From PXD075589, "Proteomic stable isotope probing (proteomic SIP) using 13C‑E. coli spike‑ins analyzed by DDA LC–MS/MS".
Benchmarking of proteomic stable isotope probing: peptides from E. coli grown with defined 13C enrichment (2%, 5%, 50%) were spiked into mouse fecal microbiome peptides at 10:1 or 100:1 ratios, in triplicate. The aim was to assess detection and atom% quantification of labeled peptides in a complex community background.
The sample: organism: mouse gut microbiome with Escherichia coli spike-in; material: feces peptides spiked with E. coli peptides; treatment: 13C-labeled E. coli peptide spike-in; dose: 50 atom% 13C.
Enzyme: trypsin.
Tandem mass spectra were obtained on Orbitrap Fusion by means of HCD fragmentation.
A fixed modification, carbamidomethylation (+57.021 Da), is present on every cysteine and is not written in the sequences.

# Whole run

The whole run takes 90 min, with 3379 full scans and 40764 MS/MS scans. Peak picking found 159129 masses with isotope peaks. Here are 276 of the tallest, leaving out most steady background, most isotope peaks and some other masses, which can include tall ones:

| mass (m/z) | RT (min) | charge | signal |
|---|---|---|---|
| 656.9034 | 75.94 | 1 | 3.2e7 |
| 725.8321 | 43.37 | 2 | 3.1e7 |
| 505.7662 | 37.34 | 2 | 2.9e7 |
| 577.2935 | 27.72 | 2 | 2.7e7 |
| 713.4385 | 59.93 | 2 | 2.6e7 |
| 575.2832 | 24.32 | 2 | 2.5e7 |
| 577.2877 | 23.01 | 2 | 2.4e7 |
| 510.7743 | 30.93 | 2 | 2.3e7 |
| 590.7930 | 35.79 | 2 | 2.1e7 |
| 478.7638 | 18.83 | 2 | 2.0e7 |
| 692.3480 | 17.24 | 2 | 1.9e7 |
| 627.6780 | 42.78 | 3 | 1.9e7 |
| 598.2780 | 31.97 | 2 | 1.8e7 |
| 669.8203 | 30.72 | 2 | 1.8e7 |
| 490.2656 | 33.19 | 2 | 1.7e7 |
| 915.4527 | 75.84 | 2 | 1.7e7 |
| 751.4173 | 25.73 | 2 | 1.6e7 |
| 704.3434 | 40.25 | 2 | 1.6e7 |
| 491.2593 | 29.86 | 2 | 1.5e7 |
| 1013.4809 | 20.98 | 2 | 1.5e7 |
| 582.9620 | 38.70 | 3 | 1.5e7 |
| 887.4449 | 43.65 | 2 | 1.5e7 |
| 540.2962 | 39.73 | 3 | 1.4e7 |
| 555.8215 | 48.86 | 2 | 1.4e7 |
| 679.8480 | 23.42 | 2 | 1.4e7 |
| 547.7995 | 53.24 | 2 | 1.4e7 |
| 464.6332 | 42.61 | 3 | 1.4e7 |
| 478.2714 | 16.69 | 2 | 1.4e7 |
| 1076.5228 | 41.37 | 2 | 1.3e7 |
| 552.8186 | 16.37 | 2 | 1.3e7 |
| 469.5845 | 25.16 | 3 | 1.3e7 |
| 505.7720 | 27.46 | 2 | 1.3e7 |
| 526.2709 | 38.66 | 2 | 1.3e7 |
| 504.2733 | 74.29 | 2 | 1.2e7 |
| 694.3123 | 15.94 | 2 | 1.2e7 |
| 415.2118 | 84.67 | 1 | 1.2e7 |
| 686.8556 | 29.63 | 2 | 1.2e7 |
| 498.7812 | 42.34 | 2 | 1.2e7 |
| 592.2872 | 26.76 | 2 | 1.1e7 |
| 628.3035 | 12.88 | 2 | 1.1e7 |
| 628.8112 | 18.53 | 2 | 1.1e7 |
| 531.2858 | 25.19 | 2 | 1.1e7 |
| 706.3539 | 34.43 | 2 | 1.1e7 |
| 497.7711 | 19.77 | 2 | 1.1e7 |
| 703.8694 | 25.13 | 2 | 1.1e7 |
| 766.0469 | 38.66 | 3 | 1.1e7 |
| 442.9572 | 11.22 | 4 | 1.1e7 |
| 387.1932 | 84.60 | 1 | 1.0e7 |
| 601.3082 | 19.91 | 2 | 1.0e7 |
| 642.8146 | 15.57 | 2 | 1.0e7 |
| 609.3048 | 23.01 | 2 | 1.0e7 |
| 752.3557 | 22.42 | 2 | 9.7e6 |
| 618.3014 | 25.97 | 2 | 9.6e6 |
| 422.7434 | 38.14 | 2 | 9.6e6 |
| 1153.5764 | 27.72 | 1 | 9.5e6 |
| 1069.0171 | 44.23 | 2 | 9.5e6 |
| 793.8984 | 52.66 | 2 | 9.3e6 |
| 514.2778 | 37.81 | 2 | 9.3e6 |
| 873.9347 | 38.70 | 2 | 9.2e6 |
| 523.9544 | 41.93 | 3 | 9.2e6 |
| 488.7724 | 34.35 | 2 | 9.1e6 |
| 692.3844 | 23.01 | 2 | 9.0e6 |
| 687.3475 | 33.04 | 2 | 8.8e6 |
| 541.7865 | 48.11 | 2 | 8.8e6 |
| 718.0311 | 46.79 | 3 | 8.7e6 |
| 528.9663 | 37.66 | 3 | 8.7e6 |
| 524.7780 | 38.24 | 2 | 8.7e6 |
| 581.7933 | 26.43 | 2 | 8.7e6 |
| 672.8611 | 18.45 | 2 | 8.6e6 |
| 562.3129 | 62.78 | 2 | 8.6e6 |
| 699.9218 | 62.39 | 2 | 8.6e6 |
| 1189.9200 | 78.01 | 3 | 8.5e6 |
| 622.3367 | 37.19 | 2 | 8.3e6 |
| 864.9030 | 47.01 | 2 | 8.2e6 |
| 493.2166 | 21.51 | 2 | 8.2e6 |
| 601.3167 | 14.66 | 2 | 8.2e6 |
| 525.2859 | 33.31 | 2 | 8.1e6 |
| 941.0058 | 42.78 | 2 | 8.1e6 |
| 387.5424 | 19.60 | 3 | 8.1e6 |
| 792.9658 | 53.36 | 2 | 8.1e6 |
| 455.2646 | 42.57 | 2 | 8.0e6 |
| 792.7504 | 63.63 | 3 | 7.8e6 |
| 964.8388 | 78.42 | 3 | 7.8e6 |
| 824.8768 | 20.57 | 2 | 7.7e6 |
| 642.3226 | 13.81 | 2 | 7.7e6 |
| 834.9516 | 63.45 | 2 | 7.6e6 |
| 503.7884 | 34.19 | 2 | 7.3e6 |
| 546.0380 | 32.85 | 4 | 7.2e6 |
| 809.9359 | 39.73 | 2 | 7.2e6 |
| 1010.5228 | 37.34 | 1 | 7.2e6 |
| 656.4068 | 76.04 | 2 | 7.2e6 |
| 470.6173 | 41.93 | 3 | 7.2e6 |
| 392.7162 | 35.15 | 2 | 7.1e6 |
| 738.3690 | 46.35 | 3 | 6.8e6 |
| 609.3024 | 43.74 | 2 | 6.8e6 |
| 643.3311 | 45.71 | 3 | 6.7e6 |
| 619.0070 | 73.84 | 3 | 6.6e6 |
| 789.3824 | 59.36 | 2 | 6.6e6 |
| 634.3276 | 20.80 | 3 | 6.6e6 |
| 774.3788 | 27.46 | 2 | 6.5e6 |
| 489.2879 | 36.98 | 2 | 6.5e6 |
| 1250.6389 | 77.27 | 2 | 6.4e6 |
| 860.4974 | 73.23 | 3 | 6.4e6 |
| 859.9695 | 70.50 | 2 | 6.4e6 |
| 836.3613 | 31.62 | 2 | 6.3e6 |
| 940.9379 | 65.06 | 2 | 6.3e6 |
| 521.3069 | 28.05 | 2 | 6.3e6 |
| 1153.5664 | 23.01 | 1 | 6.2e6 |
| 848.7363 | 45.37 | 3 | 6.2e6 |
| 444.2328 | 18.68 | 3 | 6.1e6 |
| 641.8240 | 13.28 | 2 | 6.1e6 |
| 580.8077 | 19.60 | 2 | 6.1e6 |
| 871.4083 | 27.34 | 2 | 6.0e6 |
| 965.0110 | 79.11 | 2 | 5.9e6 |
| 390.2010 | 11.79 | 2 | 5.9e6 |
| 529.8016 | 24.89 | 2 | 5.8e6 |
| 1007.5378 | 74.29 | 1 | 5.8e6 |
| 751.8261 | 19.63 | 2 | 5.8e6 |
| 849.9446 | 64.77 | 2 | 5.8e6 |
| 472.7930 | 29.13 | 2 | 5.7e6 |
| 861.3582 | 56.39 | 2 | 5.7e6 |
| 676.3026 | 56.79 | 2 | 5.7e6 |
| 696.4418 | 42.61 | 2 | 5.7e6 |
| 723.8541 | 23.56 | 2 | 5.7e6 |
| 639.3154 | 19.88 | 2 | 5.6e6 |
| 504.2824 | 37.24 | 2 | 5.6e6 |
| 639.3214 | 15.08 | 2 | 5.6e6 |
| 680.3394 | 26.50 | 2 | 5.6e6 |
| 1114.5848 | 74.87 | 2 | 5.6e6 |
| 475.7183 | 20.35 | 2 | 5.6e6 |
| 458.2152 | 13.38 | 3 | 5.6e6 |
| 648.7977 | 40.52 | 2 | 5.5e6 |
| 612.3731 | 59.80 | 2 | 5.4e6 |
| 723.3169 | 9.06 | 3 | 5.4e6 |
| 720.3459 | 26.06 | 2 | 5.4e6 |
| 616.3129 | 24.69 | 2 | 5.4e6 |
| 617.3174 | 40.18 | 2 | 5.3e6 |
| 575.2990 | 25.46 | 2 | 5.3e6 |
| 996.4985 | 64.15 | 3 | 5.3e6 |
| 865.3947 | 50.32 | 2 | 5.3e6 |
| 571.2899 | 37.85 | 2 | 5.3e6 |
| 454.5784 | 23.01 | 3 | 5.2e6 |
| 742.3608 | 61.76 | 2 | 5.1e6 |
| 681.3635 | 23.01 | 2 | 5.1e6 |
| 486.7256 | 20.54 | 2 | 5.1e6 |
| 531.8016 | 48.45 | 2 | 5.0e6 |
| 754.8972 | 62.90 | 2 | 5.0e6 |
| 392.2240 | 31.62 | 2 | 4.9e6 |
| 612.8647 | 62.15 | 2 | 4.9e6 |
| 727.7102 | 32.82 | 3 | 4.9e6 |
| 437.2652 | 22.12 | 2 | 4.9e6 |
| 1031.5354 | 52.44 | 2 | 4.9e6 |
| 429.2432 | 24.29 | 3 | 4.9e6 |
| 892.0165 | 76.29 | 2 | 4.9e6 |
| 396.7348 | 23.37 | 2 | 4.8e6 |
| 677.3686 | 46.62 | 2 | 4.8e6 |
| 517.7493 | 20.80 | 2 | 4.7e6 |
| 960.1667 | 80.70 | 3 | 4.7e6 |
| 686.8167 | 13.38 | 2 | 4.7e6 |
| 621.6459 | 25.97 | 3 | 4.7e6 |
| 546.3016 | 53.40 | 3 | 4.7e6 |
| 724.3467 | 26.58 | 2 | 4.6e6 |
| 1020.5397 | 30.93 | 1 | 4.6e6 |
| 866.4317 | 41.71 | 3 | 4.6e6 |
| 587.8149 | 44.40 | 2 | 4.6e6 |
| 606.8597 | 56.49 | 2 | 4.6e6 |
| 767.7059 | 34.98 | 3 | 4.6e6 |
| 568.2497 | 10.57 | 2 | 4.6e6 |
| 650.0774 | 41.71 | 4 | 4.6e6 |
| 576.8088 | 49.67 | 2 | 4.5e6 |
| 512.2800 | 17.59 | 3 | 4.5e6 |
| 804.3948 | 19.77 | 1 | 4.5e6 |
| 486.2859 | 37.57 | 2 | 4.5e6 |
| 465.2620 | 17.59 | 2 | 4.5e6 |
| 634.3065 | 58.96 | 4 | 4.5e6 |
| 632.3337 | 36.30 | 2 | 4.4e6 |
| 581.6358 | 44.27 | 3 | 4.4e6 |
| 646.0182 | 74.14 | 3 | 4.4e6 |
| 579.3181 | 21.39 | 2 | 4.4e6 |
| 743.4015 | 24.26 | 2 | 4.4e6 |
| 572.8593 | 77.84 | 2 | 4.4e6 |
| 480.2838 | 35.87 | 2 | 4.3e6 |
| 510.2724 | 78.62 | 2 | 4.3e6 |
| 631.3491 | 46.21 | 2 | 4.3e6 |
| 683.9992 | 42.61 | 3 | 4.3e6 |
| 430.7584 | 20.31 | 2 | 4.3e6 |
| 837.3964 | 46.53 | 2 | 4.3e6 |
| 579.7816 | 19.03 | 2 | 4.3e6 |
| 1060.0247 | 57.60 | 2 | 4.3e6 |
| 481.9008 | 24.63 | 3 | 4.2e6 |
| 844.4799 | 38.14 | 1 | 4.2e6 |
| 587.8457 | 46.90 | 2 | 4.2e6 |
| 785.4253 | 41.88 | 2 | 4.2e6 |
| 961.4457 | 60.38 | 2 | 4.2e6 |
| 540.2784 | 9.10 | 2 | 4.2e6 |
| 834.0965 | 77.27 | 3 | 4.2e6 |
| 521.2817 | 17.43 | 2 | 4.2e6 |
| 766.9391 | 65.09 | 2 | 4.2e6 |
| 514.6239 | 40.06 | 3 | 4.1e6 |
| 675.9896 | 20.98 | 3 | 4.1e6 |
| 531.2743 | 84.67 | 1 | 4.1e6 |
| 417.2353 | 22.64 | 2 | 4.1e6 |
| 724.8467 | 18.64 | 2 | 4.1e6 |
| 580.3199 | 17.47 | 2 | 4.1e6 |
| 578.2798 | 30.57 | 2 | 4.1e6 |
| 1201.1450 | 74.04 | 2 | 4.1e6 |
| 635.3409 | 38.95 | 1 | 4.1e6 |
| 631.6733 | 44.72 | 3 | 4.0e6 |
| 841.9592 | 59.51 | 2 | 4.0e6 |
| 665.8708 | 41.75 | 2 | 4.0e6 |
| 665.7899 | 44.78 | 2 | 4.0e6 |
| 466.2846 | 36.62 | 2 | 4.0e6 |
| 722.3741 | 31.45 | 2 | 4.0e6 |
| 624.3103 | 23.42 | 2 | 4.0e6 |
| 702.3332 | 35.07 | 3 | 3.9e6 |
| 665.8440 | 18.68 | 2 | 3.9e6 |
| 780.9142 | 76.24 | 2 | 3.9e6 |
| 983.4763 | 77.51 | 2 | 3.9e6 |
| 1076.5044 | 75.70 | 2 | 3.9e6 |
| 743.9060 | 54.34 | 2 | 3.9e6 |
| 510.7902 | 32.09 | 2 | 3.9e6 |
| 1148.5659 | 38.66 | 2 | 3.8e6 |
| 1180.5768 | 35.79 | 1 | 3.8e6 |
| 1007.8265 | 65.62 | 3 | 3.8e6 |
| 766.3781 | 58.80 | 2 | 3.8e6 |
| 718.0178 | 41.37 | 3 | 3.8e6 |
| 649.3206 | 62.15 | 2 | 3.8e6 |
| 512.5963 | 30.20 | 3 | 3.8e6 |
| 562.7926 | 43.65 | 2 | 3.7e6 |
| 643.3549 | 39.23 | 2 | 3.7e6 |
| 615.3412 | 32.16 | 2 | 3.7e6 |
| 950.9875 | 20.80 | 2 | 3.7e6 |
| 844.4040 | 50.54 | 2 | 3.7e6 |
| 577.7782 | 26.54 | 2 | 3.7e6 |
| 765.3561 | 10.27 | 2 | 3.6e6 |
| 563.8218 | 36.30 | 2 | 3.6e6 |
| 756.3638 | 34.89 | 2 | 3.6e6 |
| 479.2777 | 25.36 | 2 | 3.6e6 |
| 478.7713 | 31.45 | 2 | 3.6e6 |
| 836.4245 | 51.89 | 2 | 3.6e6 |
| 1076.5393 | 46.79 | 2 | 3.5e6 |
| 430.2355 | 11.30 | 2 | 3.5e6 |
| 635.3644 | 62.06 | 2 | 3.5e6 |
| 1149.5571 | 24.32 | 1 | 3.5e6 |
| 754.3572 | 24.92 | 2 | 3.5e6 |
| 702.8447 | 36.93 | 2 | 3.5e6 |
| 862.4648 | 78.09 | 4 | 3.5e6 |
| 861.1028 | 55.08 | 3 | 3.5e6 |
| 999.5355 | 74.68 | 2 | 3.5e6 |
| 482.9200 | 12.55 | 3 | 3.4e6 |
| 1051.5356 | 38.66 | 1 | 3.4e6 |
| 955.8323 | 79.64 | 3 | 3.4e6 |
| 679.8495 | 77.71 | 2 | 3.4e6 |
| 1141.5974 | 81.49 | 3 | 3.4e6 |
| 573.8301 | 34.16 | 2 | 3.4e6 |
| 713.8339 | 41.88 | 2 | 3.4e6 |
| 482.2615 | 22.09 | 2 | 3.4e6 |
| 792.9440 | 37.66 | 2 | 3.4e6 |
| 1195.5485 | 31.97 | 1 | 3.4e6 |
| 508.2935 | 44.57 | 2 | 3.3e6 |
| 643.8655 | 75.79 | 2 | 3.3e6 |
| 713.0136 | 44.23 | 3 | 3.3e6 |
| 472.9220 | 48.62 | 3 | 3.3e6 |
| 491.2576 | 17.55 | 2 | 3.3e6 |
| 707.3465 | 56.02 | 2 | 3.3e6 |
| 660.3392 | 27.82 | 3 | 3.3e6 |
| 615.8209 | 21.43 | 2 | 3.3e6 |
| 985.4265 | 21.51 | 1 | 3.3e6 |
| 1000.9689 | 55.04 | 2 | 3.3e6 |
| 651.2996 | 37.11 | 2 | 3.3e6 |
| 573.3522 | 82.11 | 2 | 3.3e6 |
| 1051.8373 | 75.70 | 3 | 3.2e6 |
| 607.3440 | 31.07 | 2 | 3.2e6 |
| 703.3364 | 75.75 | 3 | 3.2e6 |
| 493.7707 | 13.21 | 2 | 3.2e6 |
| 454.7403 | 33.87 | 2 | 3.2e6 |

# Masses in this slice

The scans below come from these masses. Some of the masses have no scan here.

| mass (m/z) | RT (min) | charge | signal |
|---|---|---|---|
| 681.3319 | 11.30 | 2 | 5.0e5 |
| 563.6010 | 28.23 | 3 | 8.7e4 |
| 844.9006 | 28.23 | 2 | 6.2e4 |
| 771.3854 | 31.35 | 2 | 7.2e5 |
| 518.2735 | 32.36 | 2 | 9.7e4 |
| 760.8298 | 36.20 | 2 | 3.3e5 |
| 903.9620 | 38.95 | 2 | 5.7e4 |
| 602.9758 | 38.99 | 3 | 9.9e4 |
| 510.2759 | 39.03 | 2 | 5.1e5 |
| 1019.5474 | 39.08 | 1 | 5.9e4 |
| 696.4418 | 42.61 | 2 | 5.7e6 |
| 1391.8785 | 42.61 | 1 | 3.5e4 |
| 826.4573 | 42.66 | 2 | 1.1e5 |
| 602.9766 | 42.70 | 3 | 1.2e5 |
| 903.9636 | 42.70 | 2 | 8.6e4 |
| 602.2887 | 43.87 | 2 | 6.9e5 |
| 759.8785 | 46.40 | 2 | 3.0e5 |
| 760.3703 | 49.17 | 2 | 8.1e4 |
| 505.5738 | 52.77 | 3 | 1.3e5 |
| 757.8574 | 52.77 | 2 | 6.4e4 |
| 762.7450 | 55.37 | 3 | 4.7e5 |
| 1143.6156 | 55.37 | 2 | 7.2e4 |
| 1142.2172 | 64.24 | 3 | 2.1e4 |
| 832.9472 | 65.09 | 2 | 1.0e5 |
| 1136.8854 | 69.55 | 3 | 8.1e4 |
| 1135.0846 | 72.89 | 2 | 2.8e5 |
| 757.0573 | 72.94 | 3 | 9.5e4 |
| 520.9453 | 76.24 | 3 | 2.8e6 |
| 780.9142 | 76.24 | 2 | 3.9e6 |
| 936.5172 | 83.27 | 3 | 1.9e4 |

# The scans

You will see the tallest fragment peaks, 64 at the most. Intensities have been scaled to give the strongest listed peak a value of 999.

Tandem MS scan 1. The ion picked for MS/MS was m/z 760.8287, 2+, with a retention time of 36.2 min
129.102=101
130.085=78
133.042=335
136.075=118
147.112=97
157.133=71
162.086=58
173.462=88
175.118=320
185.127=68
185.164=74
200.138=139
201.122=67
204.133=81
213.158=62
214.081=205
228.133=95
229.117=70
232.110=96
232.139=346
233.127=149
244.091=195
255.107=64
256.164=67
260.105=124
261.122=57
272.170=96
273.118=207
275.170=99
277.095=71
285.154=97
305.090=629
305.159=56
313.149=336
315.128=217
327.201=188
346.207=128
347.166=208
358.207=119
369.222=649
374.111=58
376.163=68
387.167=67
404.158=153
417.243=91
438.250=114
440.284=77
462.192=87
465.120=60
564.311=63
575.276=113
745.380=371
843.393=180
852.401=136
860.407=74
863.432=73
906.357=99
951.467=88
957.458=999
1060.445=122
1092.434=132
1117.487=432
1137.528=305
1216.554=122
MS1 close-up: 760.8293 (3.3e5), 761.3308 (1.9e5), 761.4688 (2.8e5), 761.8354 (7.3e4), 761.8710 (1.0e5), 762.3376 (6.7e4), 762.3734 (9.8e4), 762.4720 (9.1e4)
Candidates, best first:
- SGCVCPDGLLDDGR, high
Fragment assignments: 957.458 is y9 | 305.090 is b3 | 1117.487 is y10 | 745.380 is y7 | 232.139 is y2 | 133.042 is imm. C(cam) | 175.118 is y1 | 347.166 is y3 | 404.158 is b4 | 1216.554 is y11 | 575.276 is y5 | 462.192 is y4 | 860.407 is y8 | 277.095 is a3 | 376.163 is a4

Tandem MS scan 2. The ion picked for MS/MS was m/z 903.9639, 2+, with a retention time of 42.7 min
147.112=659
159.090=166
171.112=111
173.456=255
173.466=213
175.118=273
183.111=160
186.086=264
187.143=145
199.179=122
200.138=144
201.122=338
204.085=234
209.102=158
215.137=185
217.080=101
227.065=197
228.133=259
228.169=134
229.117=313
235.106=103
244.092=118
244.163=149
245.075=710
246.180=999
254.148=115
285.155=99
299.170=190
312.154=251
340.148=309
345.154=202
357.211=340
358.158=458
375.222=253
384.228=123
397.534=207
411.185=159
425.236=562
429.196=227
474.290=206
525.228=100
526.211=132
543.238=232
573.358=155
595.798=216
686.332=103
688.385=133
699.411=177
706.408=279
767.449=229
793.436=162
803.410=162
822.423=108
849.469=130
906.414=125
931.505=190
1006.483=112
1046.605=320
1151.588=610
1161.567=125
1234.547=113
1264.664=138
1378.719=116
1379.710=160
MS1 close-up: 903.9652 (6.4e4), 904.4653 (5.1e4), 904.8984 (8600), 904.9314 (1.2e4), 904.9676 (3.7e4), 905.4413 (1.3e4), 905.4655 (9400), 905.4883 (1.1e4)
Candidates, best first:
- EDIANLGYKDDVVEVK, high
Fragment assignments: 246.180 is y2 | 245.075 is b2 | 147.112 is y1 | 1151.588 is y10 | 358.158 is b3 | 357.211 is y3-H2O | 201.122 is DI-CO internal | 229.117 is DI internal | 340.148 is b3-H2O | 186.086 is AN internal | 228.133 is NL internal | 375.222 is y3 | 543.238 is b5 | 429.196 is b4 | 474.290 is y4 | 227.065 is b2-H2O | 299.170 is IAN internal | 931.505 is y8 | 803.410 is y7 | 411.185 is b4-H2O | 573.358 is y5 | 200.138 is NL-CO internal | 1264.664 is y11 | 228.169 is y2-H2O | 688.385 is y6 | 526.211 is b5-NH3 | 1378.719 is y12 | 1234.547 is b11 | 171.112 is LG internal | 217.080 is a2 | 525.228 is b5-H2O | 285.155 is NLG internal

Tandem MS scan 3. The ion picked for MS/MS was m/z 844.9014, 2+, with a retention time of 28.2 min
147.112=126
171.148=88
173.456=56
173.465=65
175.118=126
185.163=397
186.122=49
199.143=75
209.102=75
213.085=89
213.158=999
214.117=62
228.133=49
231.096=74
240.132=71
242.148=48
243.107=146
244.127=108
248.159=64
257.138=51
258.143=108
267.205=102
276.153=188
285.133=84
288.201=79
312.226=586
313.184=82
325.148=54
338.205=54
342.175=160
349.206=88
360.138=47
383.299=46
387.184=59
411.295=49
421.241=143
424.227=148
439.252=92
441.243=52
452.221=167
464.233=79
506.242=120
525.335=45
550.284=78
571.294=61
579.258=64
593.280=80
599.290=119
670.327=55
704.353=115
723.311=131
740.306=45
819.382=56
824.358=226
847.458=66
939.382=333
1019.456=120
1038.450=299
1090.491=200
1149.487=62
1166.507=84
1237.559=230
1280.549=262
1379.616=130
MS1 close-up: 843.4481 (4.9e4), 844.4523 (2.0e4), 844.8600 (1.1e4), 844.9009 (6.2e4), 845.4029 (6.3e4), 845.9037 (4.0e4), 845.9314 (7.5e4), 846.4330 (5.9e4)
Candidates, best first:
- SGVAHFAAEDGEETLR, high
Fragment assignments: 1237.559 is y11 | 1090.491 is y10 | 452.221 is b5 | 424.227 is a5 | 175.118 is y1 | 1019.456 is y9 | 599.290 is b6 | 704.353 is y6 | 244.127 is b3 | 288.201 is y2 | 571.294 is a6 | 819.382 is y7 | 670.327 is b7

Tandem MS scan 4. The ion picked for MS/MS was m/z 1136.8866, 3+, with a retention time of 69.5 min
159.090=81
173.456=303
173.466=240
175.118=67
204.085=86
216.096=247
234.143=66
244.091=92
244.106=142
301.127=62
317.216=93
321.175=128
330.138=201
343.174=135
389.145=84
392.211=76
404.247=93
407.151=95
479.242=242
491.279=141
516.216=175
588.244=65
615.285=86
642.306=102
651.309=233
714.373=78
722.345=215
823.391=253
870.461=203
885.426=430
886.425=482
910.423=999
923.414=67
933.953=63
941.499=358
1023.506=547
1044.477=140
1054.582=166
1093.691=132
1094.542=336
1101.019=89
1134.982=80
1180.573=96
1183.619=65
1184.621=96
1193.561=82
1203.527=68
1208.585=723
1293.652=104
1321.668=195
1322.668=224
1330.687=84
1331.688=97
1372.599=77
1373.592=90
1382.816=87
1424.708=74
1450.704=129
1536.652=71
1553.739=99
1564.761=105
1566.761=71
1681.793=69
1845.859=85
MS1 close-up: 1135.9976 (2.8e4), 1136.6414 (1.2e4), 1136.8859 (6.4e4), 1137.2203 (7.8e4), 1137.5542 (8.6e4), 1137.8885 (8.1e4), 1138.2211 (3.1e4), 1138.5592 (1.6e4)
Candidates, best first:
- TNNWVNRPPTLMEQYNEINAISTACSSGLK, high
Fragment assignments: 910.423 is y9 | 1208.585 is y12 | 1023.506 is y10 | 886.425 is b7 13C | 885.426 is b7 | 1094.542 is y11 | 823.391 is y8 | 216.096 is b2 | 651.309 is y6 | 1322.668 is y13 13C | 722.345 is y7 | 330.138 is b3 | 1321.668 is y13 | 516.216 is b4 | 491.279 is y5 | 1044.477 is b17^2 | 1450.704 is y14 | 1564.761 is y15 | 1293.652 is b11 | 1553.739 is b13 | 1180.573 is b10 | 407.151 is YNE internal | 404.247 is y4 | 317.216 is y3 | 244.091 is NE internal | 1101.019 is b18^2 | 615.285 is b5 | 389.145 is MEQ internal | 1193.561 is b20^2 | 159.090 is imm. W | 1424.708 is b12 | 1681.793 is b14 | 301.127 is NW internal

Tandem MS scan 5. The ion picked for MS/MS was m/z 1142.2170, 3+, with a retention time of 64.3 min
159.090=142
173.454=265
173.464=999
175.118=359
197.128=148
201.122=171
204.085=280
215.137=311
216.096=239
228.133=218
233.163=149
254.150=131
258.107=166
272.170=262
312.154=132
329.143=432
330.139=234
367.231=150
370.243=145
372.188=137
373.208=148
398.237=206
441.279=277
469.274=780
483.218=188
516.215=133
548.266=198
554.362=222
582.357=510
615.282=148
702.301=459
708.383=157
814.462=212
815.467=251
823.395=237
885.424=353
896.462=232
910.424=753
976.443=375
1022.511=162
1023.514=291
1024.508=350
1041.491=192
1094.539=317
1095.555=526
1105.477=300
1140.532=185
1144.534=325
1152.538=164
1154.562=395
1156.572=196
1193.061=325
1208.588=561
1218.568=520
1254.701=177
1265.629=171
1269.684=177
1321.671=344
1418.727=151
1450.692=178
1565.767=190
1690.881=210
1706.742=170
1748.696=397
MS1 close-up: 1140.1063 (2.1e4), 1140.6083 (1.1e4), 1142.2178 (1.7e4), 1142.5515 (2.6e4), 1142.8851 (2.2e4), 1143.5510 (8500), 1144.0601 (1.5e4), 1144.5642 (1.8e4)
Relative to scan 4, the neutral mass is about 15.99 Da heavier. Shared peaks include scan 4's b7, y8, y9, y10, y11, y12, y13 and y14.
Candidates, best first:
- TNNWVNRPPTLM[+15.9949]EQYNEINAISTACSSGLK, fairly high
Fragment assignments: 910.424 is y9 | 1208.588 is y12 | 885.424 is b7 | 1024.508 is y10 13C | 1321.671 is y13 | 1193.061 is b20-NH3^2 | 1094.539 is y11 | 1023.514 is y10 | 216.096 is b2 | 823.395 is y8 | 330.139 is b3 | 1450.692 is y14 | 615.282 is b5 | 373.208 is AIST internal | 159.090 is imm. W | 516.215 is b4

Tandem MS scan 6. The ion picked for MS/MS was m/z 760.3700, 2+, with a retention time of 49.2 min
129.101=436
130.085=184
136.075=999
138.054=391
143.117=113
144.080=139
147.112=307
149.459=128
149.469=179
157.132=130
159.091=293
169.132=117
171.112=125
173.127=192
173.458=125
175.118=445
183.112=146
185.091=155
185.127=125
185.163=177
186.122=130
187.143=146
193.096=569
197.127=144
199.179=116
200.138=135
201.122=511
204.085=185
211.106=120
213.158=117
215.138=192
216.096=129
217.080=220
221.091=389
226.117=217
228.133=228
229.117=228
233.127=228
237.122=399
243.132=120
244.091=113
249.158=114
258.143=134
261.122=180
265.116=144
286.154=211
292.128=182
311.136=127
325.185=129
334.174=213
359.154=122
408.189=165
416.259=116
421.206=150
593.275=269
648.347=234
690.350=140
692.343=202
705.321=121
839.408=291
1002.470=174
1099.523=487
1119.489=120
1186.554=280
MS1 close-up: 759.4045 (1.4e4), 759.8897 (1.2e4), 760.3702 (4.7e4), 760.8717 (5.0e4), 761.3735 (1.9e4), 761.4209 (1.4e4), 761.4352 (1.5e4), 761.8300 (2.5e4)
Candidates, best first:
- GYISPYFVTN[+0.9840]TEK, fairly high
Fragment assignments: 136.075 is imm. Y | 193.096 is a2 | 1099.523 is y9 | 129.101 is y1-H2O | 221.091 is b2 | 147.112 is y1 | 839.408 is y7 | 1186.554 is y10 | 593.275 is y5 | 334.174 is b3 | 692.343 is y6 | 130.085 is y1-NH3 | 1002.470 is y8 | 408.189 is PYF internal | 421.206 is b4 | 258.143 is y2-H2O

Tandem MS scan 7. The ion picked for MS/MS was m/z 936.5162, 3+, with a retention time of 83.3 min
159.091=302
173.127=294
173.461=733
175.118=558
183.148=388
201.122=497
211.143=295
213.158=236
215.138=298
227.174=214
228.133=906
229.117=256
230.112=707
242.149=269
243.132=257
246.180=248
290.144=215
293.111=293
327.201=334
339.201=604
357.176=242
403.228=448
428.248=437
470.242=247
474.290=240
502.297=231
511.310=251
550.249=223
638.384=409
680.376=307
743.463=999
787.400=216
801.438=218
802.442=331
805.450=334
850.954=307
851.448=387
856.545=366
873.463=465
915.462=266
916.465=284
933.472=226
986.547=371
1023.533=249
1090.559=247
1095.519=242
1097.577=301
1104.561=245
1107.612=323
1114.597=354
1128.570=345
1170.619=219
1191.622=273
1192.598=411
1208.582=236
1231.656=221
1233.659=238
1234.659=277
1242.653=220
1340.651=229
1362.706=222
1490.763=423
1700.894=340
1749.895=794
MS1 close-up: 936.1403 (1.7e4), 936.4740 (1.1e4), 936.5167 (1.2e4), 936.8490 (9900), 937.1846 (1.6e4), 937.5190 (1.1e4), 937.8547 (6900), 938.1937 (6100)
Candidates, best first:
- LNVTPLPIQMPIGAEDDFIGLVDLVK, high
Fragment assignments: 743.463 is y7 | 228.133 is b2 | 339.201 is PIQ internal | 428.248 is b4 | 1490.763 is y14 | 638.384 is b6 | 856.545 is y8 | 1700.894 is y16 | 327.201 is b3 | 1107.612 is b10 | 850.954 is y16^2 | 680.376 is PLPIQM internal | 916.465 is y17^2 | 1234.659 is y11 13C | 242.149 is IGA internal | 246.180 is y2 | 470.242 is PIQM internal | 474.290 is y4 | 1233.659 is y11 | 1362.706 is y12

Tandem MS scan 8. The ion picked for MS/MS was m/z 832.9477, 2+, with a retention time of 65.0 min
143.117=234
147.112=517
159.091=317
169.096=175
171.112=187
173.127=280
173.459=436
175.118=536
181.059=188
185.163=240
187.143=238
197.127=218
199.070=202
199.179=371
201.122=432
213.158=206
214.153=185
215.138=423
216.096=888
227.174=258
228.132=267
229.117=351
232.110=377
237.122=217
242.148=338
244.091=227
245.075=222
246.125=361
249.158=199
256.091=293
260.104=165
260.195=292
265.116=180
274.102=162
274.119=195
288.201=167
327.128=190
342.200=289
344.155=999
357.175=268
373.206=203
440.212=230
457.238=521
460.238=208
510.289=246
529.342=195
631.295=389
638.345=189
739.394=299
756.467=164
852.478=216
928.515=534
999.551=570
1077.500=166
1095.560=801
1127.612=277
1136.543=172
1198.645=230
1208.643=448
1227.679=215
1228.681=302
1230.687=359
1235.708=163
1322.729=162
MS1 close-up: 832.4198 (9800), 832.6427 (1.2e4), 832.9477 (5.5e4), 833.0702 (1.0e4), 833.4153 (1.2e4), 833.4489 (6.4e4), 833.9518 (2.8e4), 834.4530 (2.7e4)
Candidates, best first:
- SQQLINELTQSYLK, high
Fragment assignments: 344.155 is b3 | 216.096 is b2 | 1095.560 is y9 | 457.238 is b4 | 147.112 is y1 | 1208.643 is y10 | 739.394 is y6 | 260.195 is y2 | 357.175 is INE internal | 510.289 is y4 | 440.212 is b4-NH3 | 852.478 is y7 | 199.070 is b2-NH3 | 327.128 is b3-NH3 | 638.345 is y5

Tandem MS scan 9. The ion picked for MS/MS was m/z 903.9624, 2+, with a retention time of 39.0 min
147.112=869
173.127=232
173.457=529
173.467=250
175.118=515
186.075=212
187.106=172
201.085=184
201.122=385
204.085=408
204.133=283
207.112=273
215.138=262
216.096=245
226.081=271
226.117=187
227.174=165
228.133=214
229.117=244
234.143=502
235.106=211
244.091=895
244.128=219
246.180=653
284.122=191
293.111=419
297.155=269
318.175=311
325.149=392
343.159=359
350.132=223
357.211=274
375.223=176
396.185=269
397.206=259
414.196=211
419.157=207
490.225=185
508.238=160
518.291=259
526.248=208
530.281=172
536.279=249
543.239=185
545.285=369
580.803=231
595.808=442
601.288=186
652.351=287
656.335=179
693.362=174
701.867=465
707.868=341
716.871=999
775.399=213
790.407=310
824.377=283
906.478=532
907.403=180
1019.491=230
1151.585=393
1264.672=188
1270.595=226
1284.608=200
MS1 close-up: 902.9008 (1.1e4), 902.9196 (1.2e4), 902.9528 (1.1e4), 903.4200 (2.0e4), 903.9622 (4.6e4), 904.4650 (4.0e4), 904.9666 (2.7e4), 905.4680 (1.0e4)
Same precursor as scan 2, but 4 min earlier. Recurring here: that scan's b5, y1, y2, y3, y10 and y11.
Candidates, best first:
- EDIANLGYKDDVVEVK, fairly high
Fragment assignments: 716.871 is y13-NH3^2 | 147.112 is y1 | 246.180 is y2 | 1151.585 is y10 | 357.211 is y3-H2O | 1264.672 is y11 | 543.239 is b5 | 375.223 is y3

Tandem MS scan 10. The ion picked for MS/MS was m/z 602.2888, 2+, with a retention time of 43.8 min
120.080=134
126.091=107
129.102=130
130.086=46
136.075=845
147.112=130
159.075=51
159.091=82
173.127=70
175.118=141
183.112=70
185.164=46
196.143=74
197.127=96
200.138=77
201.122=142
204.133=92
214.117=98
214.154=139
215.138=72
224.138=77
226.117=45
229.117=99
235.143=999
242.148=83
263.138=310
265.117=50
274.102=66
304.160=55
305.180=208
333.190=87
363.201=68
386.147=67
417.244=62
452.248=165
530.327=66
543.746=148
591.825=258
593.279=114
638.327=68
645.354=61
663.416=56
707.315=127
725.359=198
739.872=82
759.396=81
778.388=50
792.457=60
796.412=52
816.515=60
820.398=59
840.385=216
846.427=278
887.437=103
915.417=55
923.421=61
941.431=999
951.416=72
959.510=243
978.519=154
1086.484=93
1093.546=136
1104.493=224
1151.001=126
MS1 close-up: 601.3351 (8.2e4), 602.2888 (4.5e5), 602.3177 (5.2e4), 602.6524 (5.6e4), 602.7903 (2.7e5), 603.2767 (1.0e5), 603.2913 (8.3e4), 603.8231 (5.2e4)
Candidates, best first:
- VYTDSWFTGK, high
Fragment assignments: 235.143 is a2 | 941.431 is y8 | 136.075 is imm. Y | 263.138 is b2 | 1104.493 is y9 | 840.385 is y7 | 305.180 is y3 | 725.359 is y6 | 452.248 is y4 | 543.746 is y9-H2O^2 | 120.080 is imm. F | 129.102 is y1-H2O | 147.112 is y1 | 593.279 is precursor-H2O^2 | 1086.484 is y9-H2O | 204.133 is y2 | 159.091 is imm. W | 638.327 is y5 | 923.421 is y8-H2O | 159.075 is TG internal | 265.117 is YT internal | 130.086 is y1-NH3

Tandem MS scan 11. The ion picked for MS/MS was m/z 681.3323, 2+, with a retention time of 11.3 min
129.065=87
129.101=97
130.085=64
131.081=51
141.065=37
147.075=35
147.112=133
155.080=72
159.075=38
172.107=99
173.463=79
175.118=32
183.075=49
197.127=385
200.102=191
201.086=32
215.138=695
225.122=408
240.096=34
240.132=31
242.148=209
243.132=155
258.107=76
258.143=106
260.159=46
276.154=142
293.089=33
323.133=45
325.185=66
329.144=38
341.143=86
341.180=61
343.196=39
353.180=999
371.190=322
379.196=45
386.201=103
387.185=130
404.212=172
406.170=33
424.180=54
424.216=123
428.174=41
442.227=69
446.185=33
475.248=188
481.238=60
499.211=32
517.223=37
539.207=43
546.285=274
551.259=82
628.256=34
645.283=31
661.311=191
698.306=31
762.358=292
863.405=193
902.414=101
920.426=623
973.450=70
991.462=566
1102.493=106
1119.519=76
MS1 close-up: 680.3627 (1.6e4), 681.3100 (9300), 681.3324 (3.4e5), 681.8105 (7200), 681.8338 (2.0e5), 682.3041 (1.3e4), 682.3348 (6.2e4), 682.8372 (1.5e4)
Candidates, best first:
- ELQAGTTDAAQEK, high
Fragment assignments: 353.180 is b3-H2O | 215.138 is a2 | 920.426 is y9 | 991.462 is y10 | 225.122 is b2-H2O | 371.190 is b3 | 762.358 is y7 | 546.285 is y5 | 242.148 is LQ internal | 863.405 is y8 | 200.102 is QA internal | 661.311 is y6 | 475.248 is y4 | 404.212 is y3 | 243.132 is b2 | 276.154 is y2 | 147.112 is y1 | 387.185 is y3-NH3 | 424.216 is b4-H2O | 1102.493 is y11-NH3 | 258.143 is y2-H2O | 386.201 is y3-H2O | 902.414 is y9-H2O | 172.107 is QA-CO internal | 129.101 is y1-H2O | 129.065 is AG internal | 551.259 is y11-H2O^2 | 258.107 is QE internal | 1119.519 is y11 | 973.450 is y10-H2O | 442.227 is b4 | 130.085 is y1-NH3 | 481.238 is b5-H2O | 131.081 is GT-CO internal | 343.196 is a3 | 329.144 is AQE internal | 159.075 is GT internal | 141.065 is GT-H2O internal | 240.096 is QE-H2O internal

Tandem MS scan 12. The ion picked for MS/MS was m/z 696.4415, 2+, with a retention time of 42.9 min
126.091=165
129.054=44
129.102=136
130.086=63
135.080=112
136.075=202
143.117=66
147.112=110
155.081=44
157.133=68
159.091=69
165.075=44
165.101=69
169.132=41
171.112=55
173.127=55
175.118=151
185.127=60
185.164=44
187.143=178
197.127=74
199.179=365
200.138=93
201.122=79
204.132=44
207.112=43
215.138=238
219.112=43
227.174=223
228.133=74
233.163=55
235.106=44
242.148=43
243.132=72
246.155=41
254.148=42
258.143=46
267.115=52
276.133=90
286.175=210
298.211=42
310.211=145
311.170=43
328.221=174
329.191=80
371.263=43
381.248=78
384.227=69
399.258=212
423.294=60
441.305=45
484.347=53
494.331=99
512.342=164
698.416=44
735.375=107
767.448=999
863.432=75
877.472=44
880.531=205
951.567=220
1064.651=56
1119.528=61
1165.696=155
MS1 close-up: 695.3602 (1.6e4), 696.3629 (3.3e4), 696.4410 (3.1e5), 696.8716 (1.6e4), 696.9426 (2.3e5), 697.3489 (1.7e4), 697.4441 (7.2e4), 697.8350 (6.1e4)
Candidates, best first:
- LITLAIPVNKPGR, high
Fragment assignments: 767.448 is y7 | 199.179 is a2 | 215.138 is IT internal | 227.174 is b2 | 951.567 is y9 | 399.258 is ITLA internal | 286.175 is TLA internal | 880.531 is y8 | 187.143 is IT-CO internal | 328.221 is b3 | 512.342 is b5 | 1165.696 is y11 | 175.118 is y1 | 310.211 is b3-H2O | 494.331 is b5-H2O | 329.191 is y3 | 381.248 is AIPV internal | 197.127 is PV internal | 384.227 is y7^2 | 157.133 is LA-CO internal | 423.294 is b4-H2O | 185.127 is LA internal | 1064.651 is y10 | 484.347 is a5 | 441.305 is b4 | 155.081 is PG internal | 311.170 is PVN internal | 298.211 is LAI internal | 169.132 is PV-CO internal

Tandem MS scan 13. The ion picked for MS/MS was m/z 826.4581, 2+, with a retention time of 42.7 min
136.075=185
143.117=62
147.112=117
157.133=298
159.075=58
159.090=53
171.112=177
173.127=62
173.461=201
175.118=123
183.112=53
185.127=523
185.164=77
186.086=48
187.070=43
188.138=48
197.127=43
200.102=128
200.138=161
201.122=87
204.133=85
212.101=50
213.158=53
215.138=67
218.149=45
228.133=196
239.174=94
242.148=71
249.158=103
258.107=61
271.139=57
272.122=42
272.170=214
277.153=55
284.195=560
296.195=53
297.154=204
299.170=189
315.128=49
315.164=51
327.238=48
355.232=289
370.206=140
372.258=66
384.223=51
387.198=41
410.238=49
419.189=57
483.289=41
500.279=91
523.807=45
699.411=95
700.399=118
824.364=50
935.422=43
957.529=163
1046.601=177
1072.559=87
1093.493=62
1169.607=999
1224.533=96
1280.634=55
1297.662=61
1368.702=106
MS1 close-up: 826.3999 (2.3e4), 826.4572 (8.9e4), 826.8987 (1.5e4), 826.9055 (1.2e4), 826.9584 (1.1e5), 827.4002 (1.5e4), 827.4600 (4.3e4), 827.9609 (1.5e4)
Candidates, best first:
- AIVAQPDGTVTVIDRP, high
Fragment assignments: 1169.607 is y11 | 284.195 is b3 | 185.127 is b2 | 157.133 is a2 | 355.232 is b4 | 272.170 is y2 | 297.154 is AQP internal | 299.170 is VAQ internal | 171.112 is VA internal | 957.529 is y9 | 200.102 is AQ internal | 700.399 is y6 | 1368.702 is y13 | 500.279 is y4 | 201.122 is TV internal | 1072.559 is y10 | 185.164 is IV-CO internal | 143.117 is VA-CO internal | 173.127 is TV-CO internal | 1297.662 is y12 | 159.075 is GT internal | 1280.634 is y12-NH3 | 183.112 is TV-H2O internal | 213.158 is IV internal | 327.238 is a4 | 483.289 is b5 | 387.198 is y3

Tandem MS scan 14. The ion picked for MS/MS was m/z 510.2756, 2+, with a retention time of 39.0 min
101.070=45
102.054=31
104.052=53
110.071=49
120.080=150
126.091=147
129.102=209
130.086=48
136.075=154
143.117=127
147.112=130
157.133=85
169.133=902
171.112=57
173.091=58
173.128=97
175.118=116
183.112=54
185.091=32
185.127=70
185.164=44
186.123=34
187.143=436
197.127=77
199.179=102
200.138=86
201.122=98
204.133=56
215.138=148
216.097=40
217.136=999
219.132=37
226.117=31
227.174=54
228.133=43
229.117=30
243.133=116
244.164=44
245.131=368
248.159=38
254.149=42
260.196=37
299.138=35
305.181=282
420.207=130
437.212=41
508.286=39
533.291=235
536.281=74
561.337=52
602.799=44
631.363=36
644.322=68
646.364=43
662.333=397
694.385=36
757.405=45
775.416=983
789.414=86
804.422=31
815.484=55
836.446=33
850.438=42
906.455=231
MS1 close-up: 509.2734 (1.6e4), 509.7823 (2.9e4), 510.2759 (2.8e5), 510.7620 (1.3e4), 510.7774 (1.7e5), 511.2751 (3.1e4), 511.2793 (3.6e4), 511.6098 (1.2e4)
Candidates, best first:
- LMIELDGTK, high
Fragment assignments: 217.136 is a2 | 775.416 is y7 | 662.333 is y6 | 245.131 is b2 | 305.181 is y3 | 533.291 is y5 | 906.455 is y8 | 129.102 is y1-H2O | 215.138 is IE-CO internal | 147.112 is y1 | 420.207 is y4 | 243.133 is IE internal | 201.122 is LD-CO internal | 644.322 is y6-H2O | 104.052 is imm. M | 130.086 is y1-NH3 | 757.405 is y7-H2O | 248.159 is y2 | 102.054 is imm. E | 229.117 is LD internal

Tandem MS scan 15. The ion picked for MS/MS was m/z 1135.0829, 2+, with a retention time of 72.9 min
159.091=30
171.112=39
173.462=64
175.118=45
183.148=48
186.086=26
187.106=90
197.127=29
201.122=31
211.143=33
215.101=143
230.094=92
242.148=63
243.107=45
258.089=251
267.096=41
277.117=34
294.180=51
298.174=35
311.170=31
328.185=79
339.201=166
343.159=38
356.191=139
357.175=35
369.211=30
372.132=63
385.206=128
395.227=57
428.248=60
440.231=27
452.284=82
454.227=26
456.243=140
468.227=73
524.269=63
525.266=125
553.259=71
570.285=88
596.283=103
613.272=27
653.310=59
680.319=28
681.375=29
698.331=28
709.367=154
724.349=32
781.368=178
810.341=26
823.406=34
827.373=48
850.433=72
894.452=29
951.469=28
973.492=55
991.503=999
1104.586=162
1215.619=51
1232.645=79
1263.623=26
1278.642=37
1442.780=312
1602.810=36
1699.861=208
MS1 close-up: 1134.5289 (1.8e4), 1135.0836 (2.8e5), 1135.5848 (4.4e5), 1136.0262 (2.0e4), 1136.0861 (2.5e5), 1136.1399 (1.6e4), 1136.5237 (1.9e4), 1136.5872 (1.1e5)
Candidates, best first:
- DVLGANPCPIQIPIGAEETFK, high
Fragment assignments: 991.503 is y9 | 1442.780 is y13 | 258.089 is PC internal | 1699.861 is y15 | 781.368 is y7 | 339.201 is PIQ internal | 1104.586 is y10 | 709.367 is PCPIQI internal | 215.101 is b2 | 456.243 is b5 | 356.191 is LGAN internal | 385.206 is b4 | 596.283 is PCPIQ internal | 230.094 is PC-CO internal | 187.106 is a2 | 570.285 is b6 | 452.284 is PIQI internal | 1232.645 is y11 | 328.185 is b3 | 468.227 is PCPI internal | 850.433 is y15^2 | 553.259 is b6-NH3 | 372.132 is NPC internal | 524.269 is y4 | 242.148 is IQ internal | 428.248 is a5 | 653.310 is y5 | 395.227 is y3 | 973.492 is y9-H2O | 294.180 is y2 | 1215.619 is y11-NH3 | 827.373 is b8 | 183.148 is PI-CO internal | 243.107 is GAN internal | 171.112 is LG internal | 1278.642 is b12 | 1602.810 is y14 | 211.143 is PI internal | 724.349 is y6 | 894.452 is y8 | 810.341 is b8-NH3 | 186.086 is AN internal

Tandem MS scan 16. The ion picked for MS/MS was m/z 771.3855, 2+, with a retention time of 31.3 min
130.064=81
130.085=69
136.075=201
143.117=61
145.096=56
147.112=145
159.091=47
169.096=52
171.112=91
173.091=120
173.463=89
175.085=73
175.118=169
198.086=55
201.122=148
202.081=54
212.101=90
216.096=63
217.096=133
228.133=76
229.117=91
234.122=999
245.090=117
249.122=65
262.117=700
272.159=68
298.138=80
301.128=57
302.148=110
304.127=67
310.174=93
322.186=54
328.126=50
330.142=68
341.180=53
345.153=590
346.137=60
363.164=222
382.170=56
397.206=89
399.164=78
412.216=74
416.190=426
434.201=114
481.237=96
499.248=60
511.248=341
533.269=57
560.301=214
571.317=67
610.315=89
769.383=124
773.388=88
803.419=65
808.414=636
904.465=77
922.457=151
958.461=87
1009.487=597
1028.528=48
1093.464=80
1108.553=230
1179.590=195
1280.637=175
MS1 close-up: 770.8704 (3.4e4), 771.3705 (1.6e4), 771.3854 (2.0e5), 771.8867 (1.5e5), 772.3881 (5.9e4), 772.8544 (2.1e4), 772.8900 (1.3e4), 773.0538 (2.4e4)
Candidates, best first:
- NFTAVSNPTVNSYK, high
Fragment assignments: 234.122 is a2 | 262.117 is b2 | 808.414 is y7 | 1009.487 is y9 | 345.153 is b3-H2O | 416.190 is b4-H2O | 511.248 is y4 | 1108.553 is y10 | 363.164 is b3 | 136.075 is imm. Y | 1179.590 is y11 | 1280.637 is y12 | 922.457 is y8 | 201.122 is TV internal | 147.112 is y1 | 173.091 is TA internal | 245.090 is b2-NH3 | 434.201 is b4 | 310.174 is y2 | 171.112 is AV internal | 212.101 is NP internal | 610.315 is y5 | 397.206 is y3 | 412.216 is NPTV internal | 130.085 is y1-NH3 | 272.159 is TAV internal | 249.122 is FT internal | 143.117 is AV-CO internal | 499.248 is PTVNS internal | 346.137 is b3-NH3 | 533.269 is b5 | 145.096 is TA-CO internal | 202.081 is SN internal

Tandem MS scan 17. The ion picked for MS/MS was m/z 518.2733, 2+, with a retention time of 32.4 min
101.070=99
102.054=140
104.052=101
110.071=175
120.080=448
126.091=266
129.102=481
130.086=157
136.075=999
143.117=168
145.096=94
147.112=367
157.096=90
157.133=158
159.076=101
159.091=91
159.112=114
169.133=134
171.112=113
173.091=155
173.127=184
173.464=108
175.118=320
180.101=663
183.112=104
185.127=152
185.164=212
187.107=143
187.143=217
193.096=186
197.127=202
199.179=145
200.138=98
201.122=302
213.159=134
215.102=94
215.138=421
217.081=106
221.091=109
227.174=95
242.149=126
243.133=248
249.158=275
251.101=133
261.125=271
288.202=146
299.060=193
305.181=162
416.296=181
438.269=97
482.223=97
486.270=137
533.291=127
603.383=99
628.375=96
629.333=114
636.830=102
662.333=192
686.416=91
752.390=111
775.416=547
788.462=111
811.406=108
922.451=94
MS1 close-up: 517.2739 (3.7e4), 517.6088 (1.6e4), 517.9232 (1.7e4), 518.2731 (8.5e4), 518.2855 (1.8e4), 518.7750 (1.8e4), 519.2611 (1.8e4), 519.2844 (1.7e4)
Against scan 14, the neutral mass is about 16.00 Da heavier. Shared peaks include scan 14's y1, y3, y5, y6 and y7. Shifted by that mass: that scan's b2 to 261.125, y8 to 922.451.
Candidates, best first:
- LM[+15.9949]IELDGTK, high
Fragment assignments: 775.416 is y7 | 129.102 is y1-H2O | 147.112 is y1 | 261.125 is b2 | 197.127 is b2-CH4SO | 662.333 is y6 | 305.181 is y3 | 130.086 is y1-NH3 | 102.054 is imm. E | 486.270 is precursor-CH4SO^2 | 533.291 is y5 | 104.052 is imm. M | 922.451 is y8

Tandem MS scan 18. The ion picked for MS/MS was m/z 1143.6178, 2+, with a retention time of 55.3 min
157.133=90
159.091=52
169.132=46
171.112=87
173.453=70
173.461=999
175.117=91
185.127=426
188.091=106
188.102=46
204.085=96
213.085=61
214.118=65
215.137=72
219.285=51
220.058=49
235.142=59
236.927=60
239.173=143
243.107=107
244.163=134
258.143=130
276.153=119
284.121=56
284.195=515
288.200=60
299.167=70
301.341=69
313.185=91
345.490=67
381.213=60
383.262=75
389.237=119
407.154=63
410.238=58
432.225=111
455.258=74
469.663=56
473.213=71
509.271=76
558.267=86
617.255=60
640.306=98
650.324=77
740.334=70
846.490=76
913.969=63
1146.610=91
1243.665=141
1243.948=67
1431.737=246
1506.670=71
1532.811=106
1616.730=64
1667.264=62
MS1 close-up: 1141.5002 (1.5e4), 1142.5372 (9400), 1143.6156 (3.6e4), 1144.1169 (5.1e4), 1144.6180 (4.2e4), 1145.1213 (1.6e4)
Candidates, best first:
- LAVVNGAMVSTPHYSSGLLIEK, fairly high
Fragment assignments: 284.195 is b3 | 185.127 is b2 | 1431.737 is y13 | 1243.665 is y11 | 258.143 is y2-H2O | 276.153 is y2 | 389.237 is y3 | 243.107 is NGA internal | 1146.610 is y10 | 313.185 is VVN internal | 157.133 is a2 | 846.490 is y8 | 383.262 is b4

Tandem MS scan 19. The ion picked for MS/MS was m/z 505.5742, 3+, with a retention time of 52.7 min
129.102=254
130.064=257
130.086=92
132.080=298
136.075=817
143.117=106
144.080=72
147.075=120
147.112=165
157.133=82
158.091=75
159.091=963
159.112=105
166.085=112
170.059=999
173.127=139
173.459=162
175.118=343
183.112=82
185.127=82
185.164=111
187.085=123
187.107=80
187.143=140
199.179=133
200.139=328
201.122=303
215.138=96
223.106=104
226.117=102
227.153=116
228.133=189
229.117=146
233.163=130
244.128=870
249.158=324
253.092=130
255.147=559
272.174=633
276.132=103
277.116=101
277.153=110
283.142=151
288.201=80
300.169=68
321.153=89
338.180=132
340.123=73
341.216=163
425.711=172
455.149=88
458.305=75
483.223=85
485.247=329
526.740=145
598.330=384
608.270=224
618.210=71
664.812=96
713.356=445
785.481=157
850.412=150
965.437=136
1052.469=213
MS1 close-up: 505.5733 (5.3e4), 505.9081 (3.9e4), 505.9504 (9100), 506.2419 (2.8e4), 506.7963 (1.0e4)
Candidates, best first:
- WLYSDHDIFYR, high
Fragment assignments: 159.091 is imm. W | 136.075 is imm. Y | 272.174 is a2 | 713.356 is y5 | 598.330 is y4 | 175.118 is y1 | 485.247 is y3 | 608.270 is y9^2 | 1052.469 is y8 | 425.711 is y6^2 | 850.412 is y6 | 526.740 is y8^2 | 965.437 is y7 | 338.180 is y2 | 664.812 is y10^2 | 321.153 is y2-NH3 | 455.149 is SDHD internal | 483.223 is y7^2 | 158.091 is y1-NH3 | 340.123 is SDH internal | 300.169 is b2

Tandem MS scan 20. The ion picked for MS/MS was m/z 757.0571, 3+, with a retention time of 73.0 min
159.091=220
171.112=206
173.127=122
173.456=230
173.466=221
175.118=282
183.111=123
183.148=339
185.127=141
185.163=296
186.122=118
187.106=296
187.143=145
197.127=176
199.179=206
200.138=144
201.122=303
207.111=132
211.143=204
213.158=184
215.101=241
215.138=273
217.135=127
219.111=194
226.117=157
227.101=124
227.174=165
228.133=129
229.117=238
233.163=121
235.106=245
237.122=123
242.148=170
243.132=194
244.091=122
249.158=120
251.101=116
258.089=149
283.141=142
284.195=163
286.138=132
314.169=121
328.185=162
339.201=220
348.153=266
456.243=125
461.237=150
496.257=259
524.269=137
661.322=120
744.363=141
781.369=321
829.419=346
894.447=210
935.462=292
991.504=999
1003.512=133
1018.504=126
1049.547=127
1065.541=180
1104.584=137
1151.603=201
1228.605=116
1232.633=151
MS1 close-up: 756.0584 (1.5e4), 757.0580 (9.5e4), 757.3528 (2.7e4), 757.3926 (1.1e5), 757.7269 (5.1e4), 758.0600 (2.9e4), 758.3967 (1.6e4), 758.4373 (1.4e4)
Same neutral mass as scan 15, in a different charge state and at about the same time. Shared peaks include that scan's b2, b3, b5, y4, y7, y8, y9 and y10.
Candidates, best first:
- DVLGANPCPIQIPIGAEETFK, fairly high
Fragment assignments: 991.504 is y9 | 781.369 is y7 | 187.106 is a2 | 496.257 is y9^2 | 215.101 is b2 | 339.201 is PIQ internal | 894.447 is y8 | 242.148 is LGA internal | 328.185 is b3 | 283.141 is ANP internal | 1104.584 is y10 | 524.269 is y4 | 456.243 is b5

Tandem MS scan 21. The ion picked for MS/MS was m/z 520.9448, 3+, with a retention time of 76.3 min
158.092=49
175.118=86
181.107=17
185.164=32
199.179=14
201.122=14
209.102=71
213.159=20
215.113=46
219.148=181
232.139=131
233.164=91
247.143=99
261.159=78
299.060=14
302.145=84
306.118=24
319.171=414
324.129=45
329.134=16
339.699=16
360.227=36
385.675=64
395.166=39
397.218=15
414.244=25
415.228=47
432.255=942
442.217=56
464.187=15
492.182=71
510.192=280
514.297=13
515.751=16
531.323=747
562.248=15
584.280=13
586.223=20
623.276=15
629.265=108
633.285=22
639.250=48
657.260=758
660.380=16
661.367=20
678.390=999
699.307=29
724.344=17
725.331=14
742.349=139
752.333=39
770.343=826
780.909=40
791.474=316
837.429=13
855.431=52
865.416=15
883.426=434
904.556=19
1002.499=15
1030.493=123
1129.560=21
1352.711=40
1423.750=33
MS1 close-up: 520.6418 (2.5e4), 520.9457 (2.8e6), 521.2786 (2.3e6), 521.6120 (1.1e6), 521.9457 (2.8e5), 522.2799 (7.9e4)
Candidates, best first:
- HADADFLLFVLSGR, high
Fragment assignments: 678.390 is y6 | 432.255 is y4 | 770.343 is b7 | 657.260 is b6 | 531.323 is y5 | 883.426 is b8 | 319.171 is y3 | 791.474 is y7 | 510.192 is b5 | 219.148 is FV-CO internal | 742.349 is a7 | 232.139 is y2 | 1030.493 is b9 | 629.265 is a6 | 247.143 is FV internal | 233.164 is FL-CO internal | 175.118 is y1 | 302.145 is y3-NH3 | 261.159 is FL internal | 209.102 is b2 | 492.182 is b5-H2O | 385.675 is b7^2 | 442.217 is b8^2 | 855.431 is a8 | 158.092 is y1-NH3 | 639.250 is b6-H2O | 415.228 is y4-NH3 | 215.113 is y2-NH3 | 324.129 is b3 | 1352.711 is y12 | 780.909 is precursor^2 | 752.333 is b7-H2O | 395.166 is b4 | 360.227 is LFV internal | 1423.750 is y13 | 185.164 is VL-CO internal | 414.244 is y4-H2O | 306.118 is b3-H2O | 1129.560 is b10 | 213.159 is VL internal | 661.367 is y6-NH3 | 904.556 is y8 | 181.107 is a2 | 329.134 is b6^2 | 660.380 is y6-H2O | 339.699 is y6^2 | 515.751 is b9^2 | 865.416 is b8-H2O | 1002.499 is a9 | 201.122 is LS internal | 514.297 is y5-NH3

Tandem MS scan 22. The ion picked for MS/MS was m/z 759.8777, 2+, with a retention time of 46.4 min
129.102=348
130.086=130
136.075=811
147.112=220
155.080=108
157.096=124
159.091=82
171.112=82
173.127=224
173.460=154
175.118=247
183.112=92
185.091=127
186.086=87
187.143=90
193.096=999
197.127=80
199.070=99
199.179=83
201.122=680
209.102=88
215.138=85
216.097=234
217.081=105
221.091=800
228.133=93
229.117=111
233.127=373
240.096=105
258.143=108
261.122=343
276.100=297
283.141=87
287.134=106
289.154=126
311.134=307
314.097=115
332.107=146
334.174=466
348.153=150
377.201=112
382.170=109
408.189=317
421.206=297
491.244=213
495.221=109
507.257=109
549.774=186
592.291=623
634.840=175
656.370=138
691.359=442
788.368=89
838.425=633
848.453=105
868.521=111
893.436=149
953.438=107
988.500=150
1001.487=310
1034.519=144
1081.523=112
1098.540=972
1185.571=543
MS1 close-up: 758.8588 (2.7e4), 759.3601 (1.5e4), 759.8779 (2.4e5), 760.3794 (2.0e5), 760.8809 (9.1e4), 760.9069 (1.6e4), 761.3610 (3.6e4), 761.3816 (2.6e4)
Relative to scan 6, the neutral mass is about 0.98 Da lighter. Recurring here: scan 6's b2, b3, b4 and y1. Moved by the same mass: that scan's y5 to 592.291, y6 to 691.359, y7 to 838.425, y8 to 1001.487, y9 to 1098.540.
Candidates, best first:
- GYISPYFVTNTEK, high
Fragment assignments: 193.096 is a2 | 1098.540 is y9 | 136.075 is imm. Y | 221.091 is b2 | 201.122 is IS internal | 838.425 is y7 | 592.291 is y5 | 1185.571 is y10 | 334.174 is b3 | 691.359 is y6 | 233.127 is PY-CO internal | 129.102 is y1-H2O | 261.122 is PY internal | 408.189 is PYF internal | 1001.487 is y8 | 421.206 is b4 | 216.097 is TN internal | 173.127 is IS-CO internal | 147.112 is y1 | 491.244 is y4 | 549.774 is y9^2 | 348.153 is SPY internal | 130.086 is y1-NH3 | 185.091 is SP internal | 157.096 is SP-CO internal | 377.201 is y3 | 1081.523 is y9-NH3 | 495.221 is SPYF internal | 507.257 is PYFV internal | 258.143 is y2-H2O | 183.112 is IS-H2O internal

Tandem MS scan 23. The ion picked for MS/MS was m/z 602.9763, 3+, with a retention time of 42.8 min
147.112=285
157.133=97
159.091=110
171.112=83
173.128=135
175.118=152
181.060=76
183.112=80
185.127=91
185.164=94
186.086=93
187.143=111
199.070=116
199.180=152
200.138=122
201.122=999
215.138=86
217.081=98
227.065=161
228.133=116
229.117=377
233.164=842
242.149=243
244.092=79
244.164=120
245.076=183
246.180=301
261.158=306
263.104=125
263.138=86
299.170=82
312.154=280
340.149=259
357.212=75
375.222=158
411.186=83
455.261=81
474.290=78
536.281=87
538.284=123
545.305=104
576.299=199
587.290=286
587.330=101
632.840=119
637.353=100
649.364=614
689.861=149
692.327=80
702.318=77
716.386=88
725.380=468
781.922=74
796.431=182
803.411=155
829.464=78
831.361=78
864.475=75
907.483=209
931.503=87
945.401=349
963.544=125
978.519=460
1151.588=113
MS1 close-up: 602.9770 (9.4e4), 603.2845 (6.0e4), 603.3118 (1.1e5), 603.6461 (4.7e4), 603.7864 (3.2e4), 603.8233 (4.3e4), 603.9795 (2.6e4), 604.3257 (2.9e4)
The same neutral mass as scan 9, in a different charge state, but 4 min later. The peaks in common include that scan's y1, y2, y3 and y10.
Candidates, best first:
- EDIANLGYKDDVVEVK, high
Fragment assignments: 725.380 is y13^2 | 246.180 is y2 | 147.112 is y1 | 340.149 is b3-H2O | 576.299 is y10^2 | 245.076 is b2 | 227.065 is b2-H2O | 375.222 is y3 | 803.411 is y7 | 689.861 is y12^2 | 632.840 is y11^2 | 1151.588 is y10 | 217.081 is a2 | 931.503 is y8 | 411.186 is b4-H2O | 299.170 is IAN internal | 474.290 is y4 | 357.212 is y3-H2O | 781.922 is y14^2

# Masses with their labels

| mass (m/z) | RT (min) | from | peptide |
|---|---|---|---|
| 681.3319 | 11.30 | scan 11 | ELQAGTTDAAQEK |
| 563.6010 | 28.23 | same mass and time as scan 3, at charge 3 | SGVAHFAAEDGEETLR |
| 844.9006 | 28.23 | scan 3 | SGVAHFAAEDGEETLR |
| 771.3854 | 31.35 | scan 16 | NFTAVSNPTVNSYK |
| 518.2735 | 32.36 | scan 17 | LM[+15.9949]IELDGTK |
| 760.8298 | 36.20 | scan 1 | SGCVCPDGLLDDGR |
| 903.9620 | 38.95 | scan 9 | EDIANLGYKDDVVEVK |
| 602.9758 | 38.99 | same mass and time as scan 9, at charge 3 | EDIANLGYKDDVVEVK |
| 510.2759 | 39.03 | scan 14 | LMIELDGTK |
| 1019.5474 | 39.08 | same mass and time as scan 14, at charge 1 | LMIELDGTK |
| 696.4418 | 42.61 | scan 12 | LITLAIPVNKPGR |
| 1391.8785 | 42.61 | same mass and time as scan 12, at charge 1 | LITLAIPVNKPGR |
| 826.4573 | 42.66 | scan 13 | AIVAQPDGTVTVIDRP |
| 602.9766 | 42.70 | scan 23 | EDIANLGYKDDVVEVK |
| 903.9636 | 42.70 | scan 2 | EDIANLGYKDDVVEVK |
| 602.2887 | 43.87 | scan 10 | VYTDSWFTGK |
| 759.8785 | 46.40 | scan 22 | GYISPYFVTNTEK |
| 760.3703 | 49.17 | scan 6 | GYISPYFVTN[+0.9840]TEK |
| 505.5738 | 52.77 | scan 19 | WLYSDHDIFYR |
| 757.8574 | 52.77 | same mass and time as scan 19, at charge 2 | WLYSDHDIFYR |
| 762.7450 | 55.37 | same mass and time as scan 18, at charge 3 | LAVVNGAMVSTPHYSSGLLIEK |
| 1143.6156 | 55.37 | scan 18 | LAVVNGAMVSTPHYSSGLLIEK |
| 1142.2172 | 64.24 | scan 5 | TNNWVNRPPTLM[+15.9949]EQYNEINAISTACSSGLK |
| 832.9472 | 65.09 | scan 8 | SQQLINELTQSYLK |
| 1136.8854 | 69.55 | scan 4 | TNNWVNRPPTLMEQYNEINAISTACSSGLK |
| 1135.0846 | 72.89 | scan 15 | DVLGANPCPIQIPIGAEETFK |
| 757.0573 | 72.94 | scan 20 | DVLGANPCPIQIPIGAEETFK |
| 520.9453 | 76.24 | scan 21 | HADADFLLFVLSGR |
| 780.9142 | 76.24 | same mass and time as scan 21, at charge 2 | HADADFLLFVLSGR |
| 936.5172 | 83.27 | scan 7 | LNVTPLPIQMPIGAEDDFIGLVDLVK |